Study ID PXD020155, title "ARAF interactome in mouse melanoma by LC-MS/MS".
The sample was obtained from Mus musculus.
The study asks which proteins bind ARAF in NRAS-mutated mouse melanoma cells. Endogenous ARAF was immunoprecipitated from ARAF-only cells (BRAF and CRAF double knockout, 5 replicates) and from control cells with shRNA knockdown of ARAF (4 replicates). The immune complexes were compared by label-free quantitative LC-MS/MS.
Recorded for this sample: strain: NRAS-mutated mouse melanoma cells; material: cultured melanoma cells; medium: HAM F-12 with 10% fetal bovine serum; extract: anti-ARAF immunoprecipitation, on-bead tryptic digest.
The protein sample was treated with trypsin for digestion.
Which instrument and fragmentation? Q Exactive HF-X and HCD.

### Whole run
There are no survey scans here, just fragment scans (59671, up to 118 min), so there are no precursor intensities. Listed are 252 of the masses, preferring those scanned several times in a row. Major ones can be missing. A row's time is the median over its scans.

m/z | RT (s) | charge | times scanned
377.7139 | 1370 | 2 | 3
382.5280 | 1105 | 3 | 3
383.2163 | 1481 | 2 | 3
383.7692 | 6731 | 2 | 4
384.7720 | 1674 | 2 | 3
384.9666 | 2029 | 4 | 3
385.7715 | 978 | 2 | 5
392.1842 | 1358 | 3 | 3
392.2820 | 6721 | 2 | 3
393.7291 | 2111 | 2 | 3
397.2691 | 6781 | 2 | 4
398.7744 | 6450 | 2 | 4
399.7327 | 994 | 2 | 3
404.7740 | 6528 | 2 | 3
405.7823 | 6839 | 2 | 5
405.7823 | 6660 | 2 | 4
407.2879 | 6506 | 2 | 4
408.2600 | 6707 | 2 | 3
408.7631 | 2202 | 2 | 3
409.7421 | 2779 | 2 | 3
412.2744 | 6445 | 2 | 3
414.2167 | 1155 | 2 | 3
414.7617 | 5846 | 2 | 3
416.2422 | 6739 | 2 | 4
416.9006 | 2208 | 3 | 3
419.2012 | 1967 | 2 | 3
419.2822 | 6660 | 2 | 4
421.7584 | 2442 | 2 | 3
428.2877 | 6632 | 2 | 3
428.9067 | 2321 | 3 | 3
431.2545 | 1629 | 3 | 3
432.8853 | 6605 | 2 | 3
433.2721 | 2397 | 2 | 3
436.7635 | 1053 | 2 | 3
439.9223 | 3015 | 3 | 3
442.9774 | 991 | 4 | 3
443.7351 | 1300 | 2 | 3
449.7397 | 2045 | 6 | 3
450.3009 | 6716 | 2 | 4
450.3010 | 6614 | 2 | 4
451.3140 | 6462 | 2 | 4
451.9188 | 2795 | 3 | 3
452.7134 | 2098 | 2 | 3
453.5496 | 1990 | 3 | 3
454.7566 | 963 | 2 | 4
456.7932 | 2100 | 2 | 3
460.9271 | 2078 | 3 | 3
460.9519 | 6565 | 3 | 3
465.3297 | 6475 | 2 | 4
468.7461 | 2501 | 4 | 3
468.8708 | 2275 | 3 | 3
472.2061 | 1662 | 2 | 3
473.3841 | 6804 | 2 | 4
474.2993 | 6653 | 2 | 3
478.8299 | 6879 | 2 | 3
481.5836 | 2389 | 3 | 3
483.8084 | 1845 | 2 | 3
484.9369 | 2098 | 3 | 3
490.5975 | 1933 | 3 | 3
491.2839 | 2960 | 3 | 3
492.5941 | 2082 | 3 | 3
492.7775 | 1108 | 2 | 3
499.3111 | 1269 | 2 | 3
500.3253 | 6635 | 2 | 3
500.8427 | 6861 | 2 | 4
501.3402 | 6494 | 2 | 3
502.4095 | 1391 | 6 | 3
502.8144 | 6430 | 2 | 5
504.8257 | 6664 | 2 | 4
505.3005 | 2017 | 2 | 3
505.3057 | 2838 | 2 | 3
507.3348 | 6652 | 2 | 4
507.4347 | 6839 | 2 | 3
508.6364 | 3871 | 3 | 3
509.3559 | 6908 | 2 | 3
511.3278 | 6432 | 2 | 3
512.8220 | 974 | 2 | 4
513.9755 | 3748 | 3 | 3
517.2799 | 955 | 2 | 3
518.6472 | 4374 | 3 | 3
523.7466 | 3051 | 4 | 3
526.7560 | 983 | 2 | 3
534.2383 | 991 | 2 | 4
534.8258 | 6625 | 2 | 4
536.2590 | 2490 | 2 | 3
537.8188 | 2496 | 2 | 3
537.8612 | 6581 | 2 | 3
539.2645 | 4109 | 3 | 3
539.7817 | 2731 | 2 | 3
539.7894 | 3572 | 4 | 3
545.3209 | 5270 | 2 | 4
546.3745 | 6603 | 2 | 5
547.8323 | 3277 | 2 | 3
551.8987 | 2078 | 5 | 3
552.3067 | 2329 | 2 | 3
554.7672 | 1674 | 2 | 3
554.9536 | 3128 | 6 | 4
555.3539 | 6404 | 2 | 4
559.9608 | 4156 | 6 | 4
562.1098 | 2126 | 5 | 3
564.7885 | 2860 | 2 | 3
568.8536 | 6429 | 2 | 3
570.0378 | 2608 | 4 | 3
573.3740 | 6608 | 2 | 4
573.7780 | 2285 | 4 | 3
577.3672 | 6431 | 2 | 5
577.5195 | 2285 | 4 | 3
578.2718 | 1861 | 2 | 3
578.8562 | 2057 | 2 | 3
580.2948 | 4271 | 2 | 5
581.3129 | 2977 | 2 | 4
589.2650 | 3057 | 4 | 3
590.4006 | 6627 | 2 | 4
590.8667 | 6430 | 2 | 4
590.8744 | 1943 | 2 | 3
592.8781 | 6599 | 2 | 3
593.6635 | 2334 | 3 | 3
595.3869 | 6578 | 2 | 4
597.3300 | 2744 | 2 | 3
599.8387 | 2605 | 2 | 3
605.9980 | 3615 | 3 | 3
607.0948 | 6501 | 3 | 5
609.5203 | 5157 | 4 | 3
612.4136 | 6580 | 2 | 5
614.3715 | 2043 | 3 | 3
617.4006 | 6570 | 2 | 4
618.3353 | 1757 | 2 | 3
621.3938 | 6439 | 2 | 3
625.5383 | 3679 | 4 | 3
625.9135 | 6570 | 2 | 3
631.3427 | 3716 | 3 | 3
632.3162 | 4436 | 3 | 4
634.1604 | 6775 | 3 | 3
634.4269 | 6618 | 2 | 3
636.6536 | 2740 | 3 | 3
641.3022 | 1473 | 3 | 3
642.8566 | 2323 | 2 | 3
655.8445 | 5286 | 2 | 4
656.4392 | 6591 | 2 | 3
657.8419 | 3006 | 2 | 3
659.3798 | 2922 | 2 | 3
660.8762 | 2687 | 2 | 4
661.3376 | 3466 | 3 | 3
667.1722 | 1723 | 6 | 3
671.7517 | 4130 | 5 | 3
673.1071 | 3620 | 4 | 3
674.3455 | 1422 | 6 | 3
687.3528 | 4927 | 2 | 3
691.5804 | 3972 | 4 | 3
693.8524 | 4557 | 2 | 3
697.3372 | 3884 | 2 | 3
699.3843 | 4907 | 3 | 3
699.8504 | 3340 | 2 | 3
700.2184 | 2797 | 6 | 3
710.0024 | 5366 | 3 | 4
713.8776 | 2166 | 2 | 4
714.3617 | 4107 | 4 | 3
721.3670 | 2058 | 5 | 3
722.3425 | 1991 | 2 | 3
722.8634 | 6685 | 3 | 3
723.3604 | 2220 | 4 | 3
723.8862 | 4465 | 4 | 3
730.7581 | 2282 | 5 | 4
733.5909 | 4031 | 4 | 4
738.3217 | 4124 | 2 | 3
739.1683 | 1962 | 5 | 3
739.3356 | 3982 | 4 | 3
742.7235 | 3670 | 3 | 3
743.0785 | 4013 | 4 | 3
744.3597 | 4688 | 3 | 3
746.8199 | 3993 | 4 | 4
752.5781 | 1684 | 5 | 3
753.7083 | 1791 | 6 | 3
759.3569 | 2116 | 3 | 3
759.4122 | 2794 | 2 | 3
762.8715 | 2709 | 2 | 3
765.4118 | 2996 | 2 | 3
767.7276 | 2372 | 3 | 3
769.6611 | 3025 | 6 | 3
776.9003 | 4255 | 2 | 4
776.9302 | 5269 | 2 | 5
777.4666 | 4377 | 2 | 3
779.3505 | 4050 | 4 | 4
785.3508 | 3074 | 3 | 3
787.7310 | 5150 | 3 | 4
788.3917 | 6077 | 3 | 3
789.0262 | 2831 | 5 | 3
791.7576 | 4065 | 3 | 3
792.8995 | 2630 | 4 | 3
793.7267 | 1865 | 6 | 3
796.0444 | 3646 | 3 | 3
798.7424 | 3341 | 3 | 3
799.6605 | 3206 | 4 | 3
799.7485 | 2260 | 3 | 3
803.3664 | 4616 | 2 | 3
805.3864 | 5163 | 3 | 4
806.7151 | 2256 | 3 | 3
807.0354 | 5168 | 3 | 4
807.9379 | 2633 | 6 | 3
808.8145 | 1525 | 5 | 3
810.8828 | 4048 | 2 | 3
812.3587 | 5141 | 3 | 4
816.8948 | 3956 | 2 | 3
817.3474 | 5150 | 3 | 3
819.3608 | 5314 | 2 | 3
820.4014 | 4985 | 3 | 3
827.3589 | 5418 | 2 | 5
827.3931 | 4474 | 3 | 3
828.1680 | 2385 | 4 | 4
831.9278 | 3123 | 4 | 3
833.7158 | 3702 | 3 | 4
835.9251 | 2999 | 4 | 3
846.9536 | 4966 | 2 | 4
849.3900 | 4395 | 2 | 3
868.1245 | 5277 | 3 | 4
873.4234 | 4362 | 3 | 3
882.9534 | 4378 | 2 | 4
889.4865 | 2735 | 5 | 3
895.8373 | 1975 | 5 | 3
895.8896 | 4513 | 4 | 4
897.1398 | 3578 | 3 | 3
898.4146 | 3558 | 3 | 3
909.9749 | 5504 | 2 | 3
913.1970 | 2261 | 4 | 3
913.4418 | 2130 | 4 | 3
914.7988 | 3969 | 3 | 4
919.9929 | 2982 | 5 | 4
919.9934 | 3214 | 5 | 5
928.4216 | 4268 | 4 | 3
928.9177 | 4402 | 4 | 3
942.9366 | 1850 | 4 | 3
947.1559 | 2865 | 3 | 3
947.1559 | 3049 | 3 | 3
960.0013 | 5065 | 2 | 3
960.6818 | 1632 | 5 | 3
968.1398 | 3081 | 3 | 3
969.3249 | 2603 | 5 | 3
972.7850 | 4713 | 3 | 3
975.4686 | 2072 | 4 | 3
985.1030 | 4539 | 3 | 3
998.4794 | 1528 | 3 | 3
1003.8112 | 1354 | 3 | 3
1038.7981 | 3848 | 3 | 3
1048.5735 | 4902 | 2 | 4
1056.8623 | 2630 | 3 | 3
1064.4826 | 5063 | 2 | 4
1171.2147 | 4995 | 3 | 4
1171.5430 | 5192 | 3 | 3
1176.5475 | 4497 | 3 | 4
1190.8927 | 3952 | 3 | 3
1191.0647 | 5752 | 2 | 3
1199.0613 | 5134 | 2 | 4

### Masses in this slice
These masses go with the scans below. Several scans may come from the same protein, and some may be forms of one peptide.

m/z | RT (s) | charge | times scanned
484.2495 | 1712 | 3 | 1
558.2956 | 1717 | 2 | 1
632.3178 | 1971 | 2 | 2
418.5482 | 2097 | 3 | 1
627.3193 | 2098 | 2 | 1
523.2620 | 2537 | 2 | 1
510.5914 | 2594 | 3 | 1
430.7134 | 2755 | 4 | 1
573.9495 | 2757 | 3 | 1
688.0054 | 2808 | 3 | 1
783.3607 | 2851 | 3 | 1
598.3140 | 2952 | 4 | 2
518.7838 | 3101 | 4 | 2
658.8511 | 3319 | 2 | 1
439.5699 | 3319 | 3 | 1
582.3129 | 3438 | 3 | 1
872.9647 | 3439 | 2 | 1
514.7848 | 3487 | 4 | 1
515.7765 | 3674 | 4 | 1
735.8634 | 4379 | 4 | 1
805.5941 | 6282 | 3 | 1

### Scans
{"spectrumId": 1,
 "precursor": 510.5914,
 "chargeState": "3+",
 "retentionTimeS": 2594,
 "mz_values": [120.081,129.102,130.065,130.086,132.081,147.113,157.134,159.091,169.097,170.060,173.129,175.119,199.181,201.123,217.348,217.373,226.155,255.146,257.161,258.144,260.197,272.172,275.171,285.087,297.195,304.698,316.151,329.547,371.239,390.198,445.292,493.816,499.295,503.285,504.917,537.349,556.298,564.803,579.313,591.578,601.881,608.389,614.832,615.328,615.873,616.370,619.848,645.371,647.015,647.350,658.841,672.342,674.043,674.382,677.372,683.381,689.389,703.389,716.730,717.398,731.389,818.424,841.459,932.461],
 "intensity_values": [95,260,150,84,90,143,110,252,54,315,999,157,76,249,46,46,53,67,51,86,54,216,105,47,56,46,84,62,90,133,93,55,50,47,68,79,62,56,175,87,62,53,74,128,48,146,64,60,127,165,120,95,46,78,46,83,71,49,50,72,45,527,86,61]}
Call: WDAPKDNGGSEILK
Confidence: fairly confident, 90%
Fragment annotation: 129.102 y1-H2O, 159.091 imm. W, 579.313 y11++, 147.113 y1, 672.342 y13++, 130.086 y1-NH3, 614.832 y12++, 504.917 p-NH3+++, 932.461 y9, 260.197 y2
Probable co-eluting peptide: TVSDLIDQK (2+, m/z 509.77): 201.123 b2, 275.171 y2, 390.198 y3, 503.285 y4, 616.370 y5, 731.389 y6, 818.424 y7

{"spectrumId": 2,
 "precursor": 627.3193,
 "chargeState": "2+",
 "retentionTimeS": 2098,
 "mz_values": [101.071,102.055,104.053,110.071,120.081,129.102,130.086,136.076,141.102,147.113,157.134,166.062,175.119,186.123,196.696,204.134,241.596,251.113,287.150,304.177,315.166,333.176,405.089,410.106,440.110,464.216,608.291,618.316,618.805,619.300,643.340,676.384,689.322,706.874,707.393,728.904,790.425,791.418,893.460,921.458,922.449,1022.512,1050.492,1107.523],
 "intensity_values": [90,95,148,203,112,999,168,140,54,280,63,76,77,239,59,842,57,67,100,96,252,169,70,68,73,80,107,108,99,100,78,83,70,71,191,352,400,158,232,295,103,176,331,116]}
Call: FRLTASNMEGK
Confidence: confident, 99%
Fragment annotation: 129.102 y1-H2O, 204.134 y2, 790.425 b7, 1050.492 b9, 921.458 b8, 147.113 y1, 315.166 y3-H2O, 186.123 y2-H2O, 893.460 a8, 1022.512 a9, 333.176 y3, 130.086 y1-NH3, 104.053 imm. M, 1107.523 b10, 120.081 imm. F, 618.316 p-H2O++, 287.150 b2-NH3, 618.805 p-NH3++, 304.177 b2, 102.055 imm. E, 676.384 b6, 464.216 y4

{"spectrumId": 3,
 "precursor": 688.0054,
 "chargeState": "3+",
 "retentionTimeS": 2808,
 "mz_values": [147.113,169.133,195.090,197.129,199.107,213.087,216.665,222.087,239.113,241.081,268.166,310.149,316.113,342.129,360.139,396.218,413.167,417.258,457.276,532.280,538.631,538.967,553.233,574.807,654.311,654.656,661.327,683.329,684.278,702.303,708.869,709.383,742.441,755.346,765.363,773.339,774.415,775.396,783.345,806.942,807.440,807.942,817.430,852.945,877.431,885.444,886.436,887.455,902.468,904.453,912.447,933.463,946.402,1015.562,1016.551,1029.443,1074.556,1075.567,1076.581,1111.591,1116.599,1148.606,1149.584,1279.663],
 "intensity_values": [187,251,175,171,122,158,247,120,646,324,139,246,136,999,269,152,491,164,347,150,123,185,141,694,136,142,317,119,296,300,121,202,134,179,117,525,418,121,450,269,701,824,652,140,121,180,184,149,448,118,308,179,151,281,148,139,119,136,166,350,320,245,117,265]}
Call: THAAGDMVYTLQLEDRNK
Confidence: confident, 99%
Fragment annotation: 239.113 b2, 783.345 b8, 902.468 y7, 774.415 y6, 1116.599 y9, 661.327 y5, 912.447 y16++, 684.278 b7, 1015.562 y8, 1279.663 y10, 310.149 b3, 147.113 y1, 885.444 y7-NH3, 755.346 a8, 417.258 y3, 946.402 b9, 532.280 y4, 553.233 b6, 1029.443 b10-H2O

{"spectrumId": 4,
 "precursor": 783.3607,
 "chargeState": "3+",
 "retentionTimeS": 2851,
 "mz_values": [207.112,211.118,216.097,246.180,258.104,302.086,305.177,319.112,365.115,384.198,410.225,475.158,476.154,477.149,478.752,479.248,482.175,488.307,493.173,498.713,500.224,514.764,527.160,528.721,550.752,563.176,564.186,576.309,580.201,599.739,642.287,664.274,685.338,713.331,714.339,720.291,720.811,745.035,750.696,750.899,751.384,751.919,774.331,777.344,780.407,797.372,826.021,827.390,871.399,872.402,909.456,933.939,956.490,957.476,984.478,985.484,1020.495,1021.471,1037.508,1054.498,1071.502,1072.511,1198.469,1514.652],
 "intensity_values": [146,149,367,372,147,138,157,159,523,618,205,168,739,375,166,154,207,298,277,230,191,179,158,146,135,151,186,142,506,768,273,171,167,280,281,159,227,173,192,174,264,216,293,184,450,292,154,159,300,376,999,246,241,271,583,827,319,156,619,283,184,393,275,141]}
Call: ARSS[+79.9663]PKSSDSDLQEYELEVK
Confidence: leaning, 75%
Also possible: ARS[+79.9663]SPKSSDSDLQEYELEVK - doubtful, 20%
Fragment annotation (first sequence): 909.456 y7, 599.739 b11++, 1037.508 y8, 384.198 b4-H3PO4, 780.407 y6, 246.180 y2, 1020.495 y8-NH3, 488.307 y4, 1198.469 b11, 933.939 y16++, 498.713 b9++, 482.175 b4, 750.696 p-H3PO4+++, 777.344 p-H2O+++, 305.177 b6-H3PO4++, 211.118 b2-NH3, 550.752 b11-H3PO4++

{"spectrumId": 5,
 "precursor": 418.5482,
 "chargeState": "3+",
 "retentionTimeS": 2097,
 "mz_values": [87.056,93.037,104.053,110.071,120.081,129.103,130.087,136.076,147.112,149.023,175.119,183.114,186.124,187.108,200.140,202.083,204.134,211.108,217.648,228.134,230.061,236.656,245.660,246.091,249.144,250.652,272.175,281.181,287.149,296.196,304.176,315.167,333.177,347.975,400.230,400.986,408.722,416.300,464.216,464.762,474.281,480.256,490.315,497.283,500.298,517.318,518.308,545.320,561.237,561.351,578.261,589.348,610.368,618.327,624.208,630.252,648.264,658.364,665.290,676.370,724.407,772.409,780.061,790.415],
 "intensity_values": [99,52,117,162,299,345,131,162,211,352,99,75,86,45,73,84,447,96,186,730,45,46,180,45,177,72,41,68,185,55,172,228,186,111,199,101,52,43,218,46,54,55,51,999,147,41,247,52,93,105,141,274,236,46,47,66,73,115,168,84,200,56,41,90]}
Same neutral mass as scan 2, at another charge and at about the same time. Shared peaks include that scan's b2, b6, b7, y1, y2, y3 and y4.
Call: FRLTASNMEGK
Confidence: confident, 99%
Fragment annotation: 204.134 y2, 129.103 y1-H2O, 120.081 imm. F, 589.348 b5, 518.308 b4, 315.167 y3-H2O, 464.216 y4, 147.112 y1, 400.230 b3-NH3, 333.177 y3, 287.149 b2-NH3, 304.176 b2, 665.290 y6, 500.298 b4-H2O, 578.261 y5, 130.087 y1-NH3, 104.053 imm. M, 658.364 b6-H2O, 561.351 a5, 87.056 imm. N, 561.237 y5-NH3, 790.415 b7, 186.124 y2-H2O, 676.370 b6, 202.083 internal SN, 648.264 y6-NH3, 250.652 b4-H2O++, 772.409 b7-H2O, 490.315 a4, 187.108 y2-NH3, 246.091 internal NM

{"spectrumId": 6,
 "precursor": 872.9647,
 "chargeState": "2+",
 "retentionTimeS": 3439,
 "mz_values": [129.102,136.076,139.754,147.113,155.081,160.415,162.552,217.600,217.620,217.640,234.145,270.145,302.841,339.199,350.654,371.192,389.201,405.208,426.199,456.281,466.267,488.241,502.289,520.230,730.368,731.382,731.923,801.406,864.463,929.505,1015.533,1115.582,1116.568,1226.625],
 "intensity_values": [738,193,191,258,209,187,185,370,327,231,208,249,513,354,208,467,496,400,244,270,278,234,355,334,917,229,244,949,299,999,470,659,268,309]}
Call: SSLTLQWKAPIDNGSK
Confidence: confident, 99%
Fragment annotation: 929.505 y9, 801.406 y8, 730.368 y7, 129.102 y1-H2O, 1115.582 y10, 389.201 b4, 371.192 b4-H2O, 405.208 y4, 502.289 b5, 520.230 y5, 1226.625 y11-NH3, 864.463 p-NH3++, 456.281 internal LTLQ, 147.113 y1, 270.145 b3-H2O, 234.145 y2

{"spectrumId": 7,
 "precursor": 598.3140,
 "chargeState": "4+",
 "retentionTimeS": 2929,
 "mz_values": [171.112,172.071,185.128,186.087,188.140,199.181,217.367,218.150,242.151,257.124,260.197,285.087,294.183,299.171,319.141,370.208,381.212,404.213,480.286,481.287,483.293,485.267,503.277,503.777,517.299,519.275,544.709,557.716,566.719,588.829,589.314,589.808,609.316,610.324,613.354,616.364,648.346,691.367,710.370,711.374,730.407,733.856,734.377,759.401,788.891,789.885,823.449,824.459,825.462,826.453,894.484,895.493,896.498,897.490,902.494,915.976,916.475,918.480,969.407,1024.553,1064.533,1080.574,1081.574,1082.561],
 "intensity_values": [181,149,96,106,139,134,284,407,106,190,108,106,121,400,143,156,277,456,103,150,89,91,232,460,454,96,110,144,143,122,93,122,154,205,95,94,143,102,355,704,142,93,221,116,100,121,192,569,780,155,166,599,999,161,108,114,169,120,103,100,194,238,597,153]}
Call: no confident match
Seems to contain ions of: LGQALTEVYAK (2+, m/z 596.83): 171.112 b2, 218.150 y2, 299.171 b3, 370.208 b4, 381.212 y3, 483.293 b5, 710.370 y6

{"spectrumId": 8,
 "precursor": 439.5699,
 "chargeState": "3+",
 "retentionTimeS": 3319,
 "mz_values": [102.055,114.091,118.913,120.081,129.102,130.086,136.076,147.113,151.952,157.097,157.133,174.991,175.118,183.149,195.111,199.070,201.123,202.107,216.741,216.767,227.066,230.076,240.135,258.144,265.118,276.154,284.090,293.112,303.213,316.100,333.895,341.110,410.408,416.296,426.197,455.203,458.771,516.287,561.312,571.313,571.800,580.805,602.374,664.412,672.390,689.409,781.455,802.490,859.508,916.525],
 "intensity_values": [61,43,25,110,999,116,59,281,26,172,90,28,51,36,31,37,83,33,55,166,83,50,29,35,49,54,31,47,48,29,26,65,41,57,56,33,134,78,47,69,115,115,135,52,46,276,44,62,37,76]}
Call: GVEDGGLSWLRK
Confidence: confident, 99%
Fragment annotation: 129.102 a2, 147.113 y1, 689.409 y5, 157.097 b2, 602.374 y4, 458.771 y8++, 130.086 y1-NH3, 580.805 y10++, 571.800 y10-H2O++, 201.123 internal LS, 516.287 y9++, 916.525 y8, 802.490 y6, 102.055 imm. E, 416.296 y3, 230.076 internal DGG, 303.213 y2, 859.508 y7, 258.144 a3

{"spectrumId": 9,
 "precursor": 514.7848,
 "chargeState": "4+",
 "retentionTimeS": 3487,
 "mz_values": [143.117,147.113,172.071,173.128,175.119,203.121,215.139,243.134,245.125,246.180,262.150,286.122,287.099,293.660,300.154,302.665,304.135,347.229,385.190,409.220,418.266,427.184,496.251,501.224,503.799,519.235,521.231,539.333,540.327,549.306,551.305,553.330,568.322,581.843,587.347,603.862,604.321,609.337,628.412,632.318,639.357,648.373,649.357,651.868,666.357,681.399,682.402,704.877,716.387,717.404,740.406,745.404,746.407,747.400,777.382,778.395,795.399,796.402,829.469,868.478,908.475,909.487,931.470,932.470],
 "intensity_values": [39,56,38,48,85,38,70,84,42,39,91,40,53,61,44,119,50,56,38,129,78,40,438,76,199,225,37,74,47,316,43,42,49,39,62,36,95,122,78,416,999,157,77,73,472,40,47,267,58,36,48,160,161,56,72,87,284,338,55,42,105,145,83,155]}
Call: GRLNRLPAAGVGDMVMATVK
Confidence: confident, 99%
Fragment annotation: 639.357 b13++, 549.306 y5, 704.877 b14++, 503.799 b10++, 745.404 b15-H2O++, 648.373 y6, 604.321 b18+++, 418.266 y4, 347.229 y3, 147.113 y1, 304.135 internal MAT, 553.330 b11++, 286.122 internal MAT-H2O, 246.180 y2, 581.843 b12++
Probable co-eluting peptide: M[+15.9949]RQSILEGLSFSR (3+, m/z 513.94): 175.119 y1, 262.150 y2, 409.220 y3, 496.251 y4, 519.235 b4, 609.337 y5, 632.318 b5, 666.357 y6, 795.399 y7, 931.470 b8

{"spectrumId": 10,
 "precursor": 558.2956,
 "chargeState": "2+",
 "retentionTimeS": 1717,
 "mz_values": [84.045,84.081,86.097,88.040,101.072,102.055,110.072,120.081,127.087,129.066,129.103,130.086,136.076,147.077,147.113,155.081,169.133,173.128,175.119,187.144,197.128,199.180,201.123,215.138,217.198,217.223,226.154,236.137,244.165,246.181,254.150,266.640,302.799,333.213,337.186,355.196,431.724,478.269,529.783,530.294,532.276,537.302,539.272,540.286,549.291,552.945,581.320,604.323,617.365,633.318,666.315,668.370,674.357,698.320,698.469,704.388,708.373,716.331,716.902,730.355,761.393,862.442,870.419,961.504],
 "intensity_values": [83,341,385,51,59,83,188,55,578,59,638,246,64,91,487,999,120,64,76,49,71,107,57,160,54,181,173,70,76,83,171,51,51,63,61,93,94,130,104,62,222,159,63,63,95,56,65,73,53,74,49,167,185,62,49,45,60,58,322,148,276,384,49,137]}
Call: GPVTSHGFSVK
Confidence: confident, 99%
Fragment annotation: 155.081 b2, 129.103 y1-H2O, 127.087 a2, 147.113 y1, 862.442 y8, 84.081 imm. K-NH3, 761.393 y7, 130.086 y1-NH3, 110.072 imm. H, 674.357 y6, 226.154 a3, 254.150 b3, 537.302 y5, 961.504 y9, 169.133 internal PV-CO, 529.783 y10++, 549.291 p-H2O++, 431.724 y8++, 355.196 b4, 246.181 y2, 197.128 internal PV, 236.137 b3-H2O, 173.128 internal VT-CO, 333.213 y3, 337.186 b4-H2O, 201.123 internal VT, 120.081 imm. F

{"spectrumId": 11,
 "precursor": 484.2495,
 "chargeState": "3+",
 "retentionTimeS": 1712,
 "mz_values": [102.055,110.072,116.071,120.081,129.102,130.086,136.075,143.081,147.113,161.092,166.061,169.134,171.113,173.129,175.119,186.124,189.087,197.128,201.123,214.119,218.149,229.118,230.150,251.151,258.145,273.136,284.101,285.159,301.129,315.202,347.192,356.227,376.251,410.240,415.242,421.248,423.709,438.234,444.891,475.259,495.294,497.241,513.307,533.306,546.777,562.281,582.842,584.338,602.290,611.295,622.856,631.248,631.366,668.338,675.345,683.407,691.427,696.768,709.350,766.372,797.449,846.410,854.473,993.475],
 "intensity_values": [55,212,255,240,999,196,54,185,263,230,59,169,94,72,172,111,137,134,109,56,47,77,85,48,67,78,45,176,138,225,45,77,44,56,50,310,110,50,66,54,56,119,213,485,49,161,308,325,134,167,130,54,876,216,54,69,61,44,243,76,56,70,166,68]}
Call: TKEVFHFSQAEK
Confidence: confident, 99%
Fragment annotation: 129.102 y1-H2O, 147.113 y1, 709.350 y6, 120.081 imm. F, 110.072 imm. H, 130.086 y1-NH3, 611.295 y10++, 562.281 y5, 602.290 y10-H2O++, 497.241 y8++, 423.709 y7++, 230.150 b2, 846.410 y7, 993.475 y8, 258.145 y2-H2O, 102.055 imm. E, 675.345 y11++, 546.777 y9++, 347.192 y3

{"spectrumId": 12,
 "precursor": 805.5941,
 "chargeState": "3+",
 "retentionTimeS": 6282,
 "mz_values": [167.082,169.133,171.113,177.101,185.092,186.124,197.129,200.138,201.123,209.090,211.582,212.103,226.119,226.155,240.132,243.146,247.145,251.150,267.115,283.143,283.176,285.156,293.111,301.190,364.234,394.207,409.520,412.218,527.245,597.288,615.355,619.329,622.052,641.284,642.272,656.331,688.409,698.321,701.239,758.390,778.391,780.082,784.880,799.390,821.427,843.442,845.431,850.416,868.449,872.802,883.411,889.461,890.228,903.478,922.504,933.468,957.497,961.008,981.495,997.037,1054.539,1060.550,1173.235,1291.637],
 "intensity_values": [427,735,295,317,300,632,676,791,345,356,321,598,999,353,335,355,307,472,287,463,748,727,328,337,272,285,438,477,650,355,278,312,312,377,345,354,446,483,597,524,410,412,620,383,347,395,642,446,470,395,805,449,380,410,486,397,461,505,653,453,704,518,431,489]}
Call: unknown

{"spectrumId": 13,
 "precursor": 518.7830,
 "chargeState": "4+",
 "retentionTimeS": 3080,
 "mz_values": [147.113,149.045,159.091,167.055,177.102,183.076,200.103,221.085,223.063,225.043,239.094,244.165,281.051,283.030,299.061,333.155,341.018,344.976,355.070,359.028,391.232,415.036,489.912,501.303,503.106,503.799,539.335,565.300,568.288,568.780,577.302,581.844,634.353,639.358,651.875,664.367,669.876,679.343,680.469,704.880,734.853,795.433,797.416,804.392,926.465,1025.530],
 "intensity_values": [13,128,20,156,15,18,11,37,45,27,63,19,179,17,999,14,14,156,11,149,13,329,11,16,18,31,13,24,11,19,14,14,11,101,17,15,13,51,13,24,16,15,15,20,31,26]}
Relative to scan 9, the neutral mass is about 15.99 Da heavier. Recurring here: scan 9's b10++, b12++, b13++, b14++ and y1. Shifted by that mass: that scan's y5 to 565.300, y6 to 664.367.
Call: GRLNRLPAAGVGDMVM[+15.9949]ATVK
Confidence: fairly confident, 90%
Fragment annotation: 639.358 b13++, 503.799 b10++, 704.880 b14++, 565.300 y5, 501.303 y5-CH4SO, 664.367 y6, 581.844 b12++, 147.113 y1
Probable co-eluting peptide: AQGFQVEYKDFPK (3+, m/z 519.60): 200.103 b2, 244.165 y2, 391.232 y3, 634.353 y5, 797.416 y6, 926.465 y7, 1025.530 y8

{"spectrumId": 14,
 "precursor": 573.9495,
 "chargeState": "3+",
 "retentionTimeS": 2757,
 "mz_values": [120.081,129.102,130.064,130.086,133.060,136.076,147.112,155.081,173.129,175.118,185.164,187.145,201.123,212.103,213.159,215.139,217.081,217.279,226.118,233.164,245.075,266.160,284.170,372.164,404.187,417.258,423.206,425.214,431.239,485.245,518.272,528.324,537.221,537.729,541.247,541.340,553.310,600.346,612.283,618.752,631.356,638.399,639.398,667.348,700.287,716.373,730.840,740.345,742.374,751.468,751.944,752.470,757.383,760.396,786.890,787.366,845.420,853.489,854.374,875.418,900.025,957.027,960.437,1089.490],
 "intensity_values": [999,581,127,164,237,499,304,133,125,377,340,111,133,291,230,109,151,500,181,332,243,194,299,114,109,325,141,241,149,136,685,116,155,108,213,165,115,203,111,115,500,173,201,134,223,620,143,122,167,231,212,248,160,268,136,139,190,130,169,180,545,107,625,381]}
Call: FLRPSDEDELSFHK
Confidence: confident, 99%
Fragment annotation: 120.081 imm. F, 518.272 y4, 960.437 b8, 716.373 b6, 129.102 y1-H2O, 631.356 y5, 1089.490 b9, 233.164 a2, 417.258 b3, 147.112 y1, 284.170 y2, 760.396 y6, 245.075 internal DE, 266.160 y2-H2O, 845.420 b7, 875.418 y7, 742.374 y6-H2O, 130.086 y1-NH3, 217.081 internal DE-CO, 431.239 y3, 423.206 b7++, 787.366 b13++, 786.890 y13++, 201.123 internal LS, 173.129 internal LS-CO, 372.164 internal SFH

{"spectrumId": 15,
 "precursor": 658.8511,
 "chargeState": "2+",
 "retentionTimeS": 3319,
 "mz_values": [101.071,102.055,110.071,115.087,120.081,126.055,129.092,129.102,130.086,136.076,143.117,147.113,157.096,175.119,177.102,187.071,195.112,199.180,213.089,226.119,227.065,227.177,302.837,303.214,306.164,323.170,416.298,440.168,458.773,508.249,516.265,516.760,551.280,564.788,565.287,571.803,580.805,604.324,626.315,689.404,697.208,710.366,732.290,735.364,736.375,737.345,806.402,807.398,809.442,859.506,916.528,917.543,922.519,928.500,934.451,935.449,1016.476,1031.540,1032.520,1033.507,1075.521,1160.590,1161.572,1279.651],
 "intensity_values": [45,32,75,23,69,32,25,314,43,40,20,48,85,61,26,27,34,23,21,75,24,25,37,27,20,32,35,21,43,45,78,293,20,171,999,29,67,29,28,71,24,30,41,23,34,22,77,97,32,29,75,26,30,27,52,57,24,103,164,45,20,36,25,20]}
Same neutral mass as scan 8, at another charge and at about the same time. Shared peaks include scan 8's y1, y2, y3, y5, y7, y8, y8++ and y10++.
Call: GVEDGGLSWLRK
Confidence: confident, 99%
Fragment annotation: 129.102 a2, 157.096 b2, 916.528 y8, 689.404 y5, 580.805 y10++, 147.113 y1, 458.773 y8++, 130.086 y1-NH3, 1160.590 y10, 416.298 y3, 102.055 imm. E, 571.803 y10-H2O++, 859.506 y7, 303.214 y2
Probable co-eluting peptide: ADPPQAMNALMR (2+, m/z 657.82): 175.119 y1, 187.071 b2, 604.324 y5, 735.364 y6, 806.402 y7, 934.451 y8

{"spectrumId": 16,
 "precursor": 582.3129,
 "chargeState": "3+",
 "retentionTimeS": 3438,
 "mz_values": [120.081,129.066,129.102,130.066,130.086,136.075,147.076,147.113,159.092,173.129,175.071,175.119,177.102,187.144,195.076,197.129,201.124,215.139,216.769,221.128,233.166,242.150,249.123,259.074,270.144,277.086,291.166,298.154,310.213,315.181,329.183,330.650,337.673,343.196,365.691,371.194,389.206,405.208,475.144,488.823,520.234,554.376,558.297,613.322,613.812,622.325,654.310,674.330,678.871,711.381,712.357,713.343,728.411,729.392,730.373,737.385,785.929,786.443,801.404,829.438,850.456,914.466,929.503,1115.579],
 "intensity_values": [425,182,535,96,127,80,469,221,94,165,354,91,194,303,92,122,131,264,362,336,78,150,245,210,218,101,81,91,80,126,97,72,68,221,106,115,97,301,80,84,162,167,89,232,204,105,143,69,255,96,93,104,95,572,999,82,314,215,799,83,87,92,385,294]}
Same neutral mass as scan 6, at another charge and at about the same time. Recurring here: scan 6's b4, y1, y4, y5, y7, y8, y9 and y10.
Call: SSLTLQWKAPIDNGSK
Confidence: confident, 99%
Fragment annotation: 730.373 y7, 801.404 y8, 729.392 y13++, 129.102 y1-H2O, 147.076 a2, 929.503 y9, 175.071 b2, 785.929 y14++, 187.144 internal LT-CO, 405.208 y4, 1115.579 y10, 215.139 internal LT, 678.871 y12++, 613.322 b6-NH3, 147.113 y1, 343.196 internal TLQ, 270.144 b3-H2O, 613.812 y11-NH3++, 173.129 internal SL-CO, 520.234 y5, 242.150 internal LQ, 201.124 internal SL, 130.086 y1-NH3, 315.181 internal WK, 197.129 internal LT-H2O, 371.194 b4-H2O, 365.691 y7++, 622.325 y11++, 713.343 y7-NH3, 389.206 b4, 159.092 imm. W, 712.357 y7-H2O, 558.297 y10++, 829.438 y15++, 291.166 y3

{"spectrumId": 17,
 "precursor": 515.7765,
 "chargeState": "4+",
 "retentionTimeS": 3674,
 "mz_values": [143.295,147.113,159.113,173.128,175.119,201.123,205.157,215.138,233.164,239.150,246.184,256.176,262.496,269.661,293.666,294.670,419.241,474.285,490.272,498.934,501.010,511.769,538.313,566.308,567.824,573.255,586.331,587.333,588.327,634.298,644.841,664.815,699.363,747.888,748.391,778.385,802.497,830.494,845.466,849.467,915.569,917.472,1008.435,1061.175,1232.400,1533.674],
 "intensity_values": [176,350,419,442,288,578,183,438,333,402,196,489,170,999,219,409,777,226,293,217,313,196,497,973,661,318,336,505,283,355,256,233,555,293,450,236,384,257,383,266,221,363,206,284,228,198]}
Call: VRYFPDDDHLSLKDLVK
Confidence: confident, 99%
Fragment annotation: 566.308 b4, 419.241 b3, 699.363 y12++, 538.313 a4, 256.176 b2, 748.391 y13++ isotope, 239.150 b2-NH3, 802.497 y7, 147.113 y1, 573.255 b9++, 747.888 y13++, 778.385 b6, 474.285 y4, 915.569 y8, 498.934 y13+++, 1008.435 b8, 246.184 y2

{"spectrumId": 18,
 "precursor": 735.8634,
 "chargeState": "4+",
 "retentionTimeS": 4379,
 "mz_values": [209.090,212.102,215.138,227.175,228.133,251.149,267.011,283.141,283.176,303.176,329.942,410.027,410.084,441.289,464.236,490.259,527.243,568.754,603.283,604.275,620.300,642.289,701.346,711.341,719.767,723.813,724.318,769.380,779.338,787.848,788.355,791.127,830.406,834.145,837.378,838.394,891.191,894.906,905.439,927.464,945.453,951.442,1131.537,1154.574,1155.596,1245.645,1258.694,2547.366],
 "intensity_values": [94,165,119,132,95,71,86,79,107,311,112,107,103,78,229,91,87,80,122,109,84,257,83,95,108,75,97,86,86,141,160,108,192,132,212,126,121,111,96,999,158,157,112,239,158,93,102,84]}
Call: no reliable match

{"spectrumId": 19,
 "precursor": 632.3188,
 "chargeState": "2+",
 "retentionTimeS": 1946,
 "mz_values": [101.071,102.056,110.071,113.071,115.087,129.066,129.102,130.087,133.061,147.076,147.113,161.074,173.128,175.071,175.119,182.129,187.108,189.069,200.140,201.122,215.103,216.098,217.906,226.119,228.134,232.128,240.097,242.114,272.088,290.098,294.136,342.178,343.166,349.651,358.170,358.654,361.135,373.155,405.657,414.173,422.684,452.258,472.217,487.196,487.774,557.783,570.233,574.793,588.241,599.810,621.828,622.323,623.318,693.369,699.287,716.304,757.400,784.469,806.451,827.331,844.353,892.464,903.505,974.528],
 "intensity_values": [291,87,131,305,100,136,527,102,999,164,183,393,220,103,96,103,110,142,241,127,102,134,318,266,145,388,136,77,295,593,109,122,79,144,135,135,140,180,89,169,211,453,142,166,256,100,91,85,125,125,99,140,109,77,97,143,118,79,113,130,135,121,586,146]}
Call: SSDAPLQRFDK
Confidence: confident, 99%
Fragment annotation: 290.098 b3, 903.505 y7, 129.102 y1-H2O, 452.258 y7++, 272.088 b3-H2O, 101.071 imm. Q, 487.774 y8++, 147.113 y1, 147.076 a2, 361.135 b4, 757.400 internal PLQRFD, 806.451 y6, 623.318 p-H2O++, 175.071 b2, 130.087 y1-NH3, 693.369 y5

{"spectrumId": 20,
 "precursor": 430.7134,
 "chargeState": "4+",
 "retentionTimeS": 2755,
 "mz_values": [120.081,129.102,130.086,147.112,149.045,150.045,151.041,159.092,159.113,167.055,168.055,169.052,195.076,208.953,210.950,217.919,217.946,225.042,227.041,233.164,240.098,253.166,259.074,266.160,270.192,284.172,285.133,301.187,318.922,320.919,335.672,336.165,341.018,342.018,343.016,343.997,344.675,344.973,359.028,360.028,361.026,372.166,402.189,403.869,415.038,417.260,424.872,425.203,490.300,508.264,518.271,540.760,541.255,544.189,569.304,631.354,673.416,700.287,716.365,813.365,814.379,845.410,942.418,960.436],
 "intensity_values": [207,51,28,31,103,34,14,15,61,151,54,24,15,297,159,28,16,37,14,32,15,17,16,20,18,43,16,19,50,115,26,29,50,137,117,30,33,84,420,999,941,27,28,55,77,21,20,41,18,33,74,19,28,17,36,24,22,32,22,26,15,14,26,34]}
Same neutral mass as scan 14, at another charge and at about the same time. Recurring here: scan 14's b3, b6, b7, b8, y1, y2, y4 and y5.
Call: FLRPSDEDELSFHK
Confidence: fairly confident, 90%
Fragment annotation: 120.081 imm. F, 518.271 y4, 129.102 y1-H2O, 284.172 y2, 960.436 b8, 233.164 a2, 147.112 y1, 130.086 y1-NH3, 942.418 b8-H2O, 631.354 y5, 716.365 b6, 417.260 b3, 266.160 y2-H2O, 845.410 b7

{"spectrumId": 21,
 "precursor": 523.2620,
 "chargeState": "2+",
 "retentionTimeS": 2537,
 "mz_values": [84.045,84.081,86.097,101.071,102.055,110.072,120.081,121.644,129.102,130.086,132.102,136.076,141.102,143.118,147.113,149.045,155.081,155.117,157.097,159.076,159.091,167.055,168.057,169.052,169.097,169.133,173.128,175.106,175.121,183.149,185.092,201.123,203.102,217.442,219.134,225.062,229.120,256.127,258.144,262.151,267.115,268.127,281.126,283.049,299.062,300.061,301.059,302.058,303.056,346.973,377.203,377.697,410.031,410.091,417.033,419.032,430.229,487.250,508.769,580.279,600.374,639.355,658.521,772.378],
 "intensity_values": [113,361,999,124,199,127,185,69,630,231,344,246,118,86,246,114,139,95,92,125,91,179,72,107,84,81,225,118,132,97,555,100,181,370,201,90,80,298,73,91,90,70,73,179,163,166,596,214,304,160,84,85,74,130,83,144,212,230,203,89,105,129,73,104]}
Call: TTAPSTGPGGSL
Confidence: confident, 99%
Fragment annotation: 86.097 imm. L/I, 185.092 b2-H2O, 132.102 y1, 256.127 b3-H2O, 487.250 y6, 430.229 y5, 219.134 y2, 203.102 b2, 175.106 a2, 772.378 y9, 201.123 y2-H2O, 258.144 y3-H2O

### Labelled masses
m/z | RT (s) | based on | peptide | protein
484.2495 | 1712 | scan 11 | TKEVFHFSQAEK | Maea
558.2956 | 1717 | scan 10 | GPVTSHGFSVK | Fndc3b
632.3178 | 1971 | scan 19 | SSDAPLQRFDK | Med29
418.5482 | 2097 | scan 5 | FRLTASNMEGK | Fndc3b
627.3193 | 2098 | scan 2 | FRLTASNMEGK | Fndc3b
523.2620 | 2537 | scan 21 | TTAPSTGPGGSL | Med29
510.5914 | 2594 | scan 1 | WDAPKDNGGSEILK | a variant or close relative of Fndc3b
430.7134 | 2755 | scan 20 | FLRPSDEDELSFHK | Cwf19l2
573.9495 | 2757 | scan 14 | FLRPSDEDELSFHK | Cwf19l2
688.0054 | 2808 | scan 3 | THAAGDMVYTLQLEDRNK | Fndc3b
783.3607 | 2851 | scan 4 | ARSS[+79.9663]PKSSDSDLQEYELEVK (site uncertain) | Fndc3b
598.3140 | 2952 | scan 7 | unknown | -
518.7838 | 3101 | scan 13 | GRLNRLPAAGVGDMVM[+15.9949]ATVK | Rpl23
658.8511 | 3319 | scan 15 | GVEDGGLSWLRK | Cwf19l2
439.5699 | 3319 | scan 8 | GVEDGGLSWLRK | Cwf19l2
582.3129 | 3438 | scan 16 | SSLTLQWKAPIDNGSK | Fndc3b
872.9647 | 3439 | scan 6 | SSLTLQWKAPIDNGSK | Fndc3b
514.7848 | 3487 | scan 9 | GRLNRLPAAGVGDMVMATVK | Rpl23
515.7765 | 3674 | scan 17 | VRYFPDDDHLSLKDLVK | Cwf19l2
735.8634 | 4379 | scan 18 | unknown | -
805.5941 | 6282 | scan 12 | unknown | -

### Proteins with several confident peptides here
- Scans 1, 2, 3, 4, 5, 6, 10 and 16: 6 peptides of Fibronectin type III domain-containing protein 3B (Fndc3b, Q6NWW9) or of its close relatives.
- Scans 8, 14, 15, 17 and 20: 3 peptides of CWF19-like protein 2 (Cwf19l2, Q8BG79). These scans cover residues 220-231, 362-375 and 581-597 of its 887 residues.
- Scans 19 and 21: 2 peptides of Mediator of RNA polymerase II transcription subunit 29 (Med29, Q9DB91). These scans cover residues 93-103 and 188-199 of its 199 residues.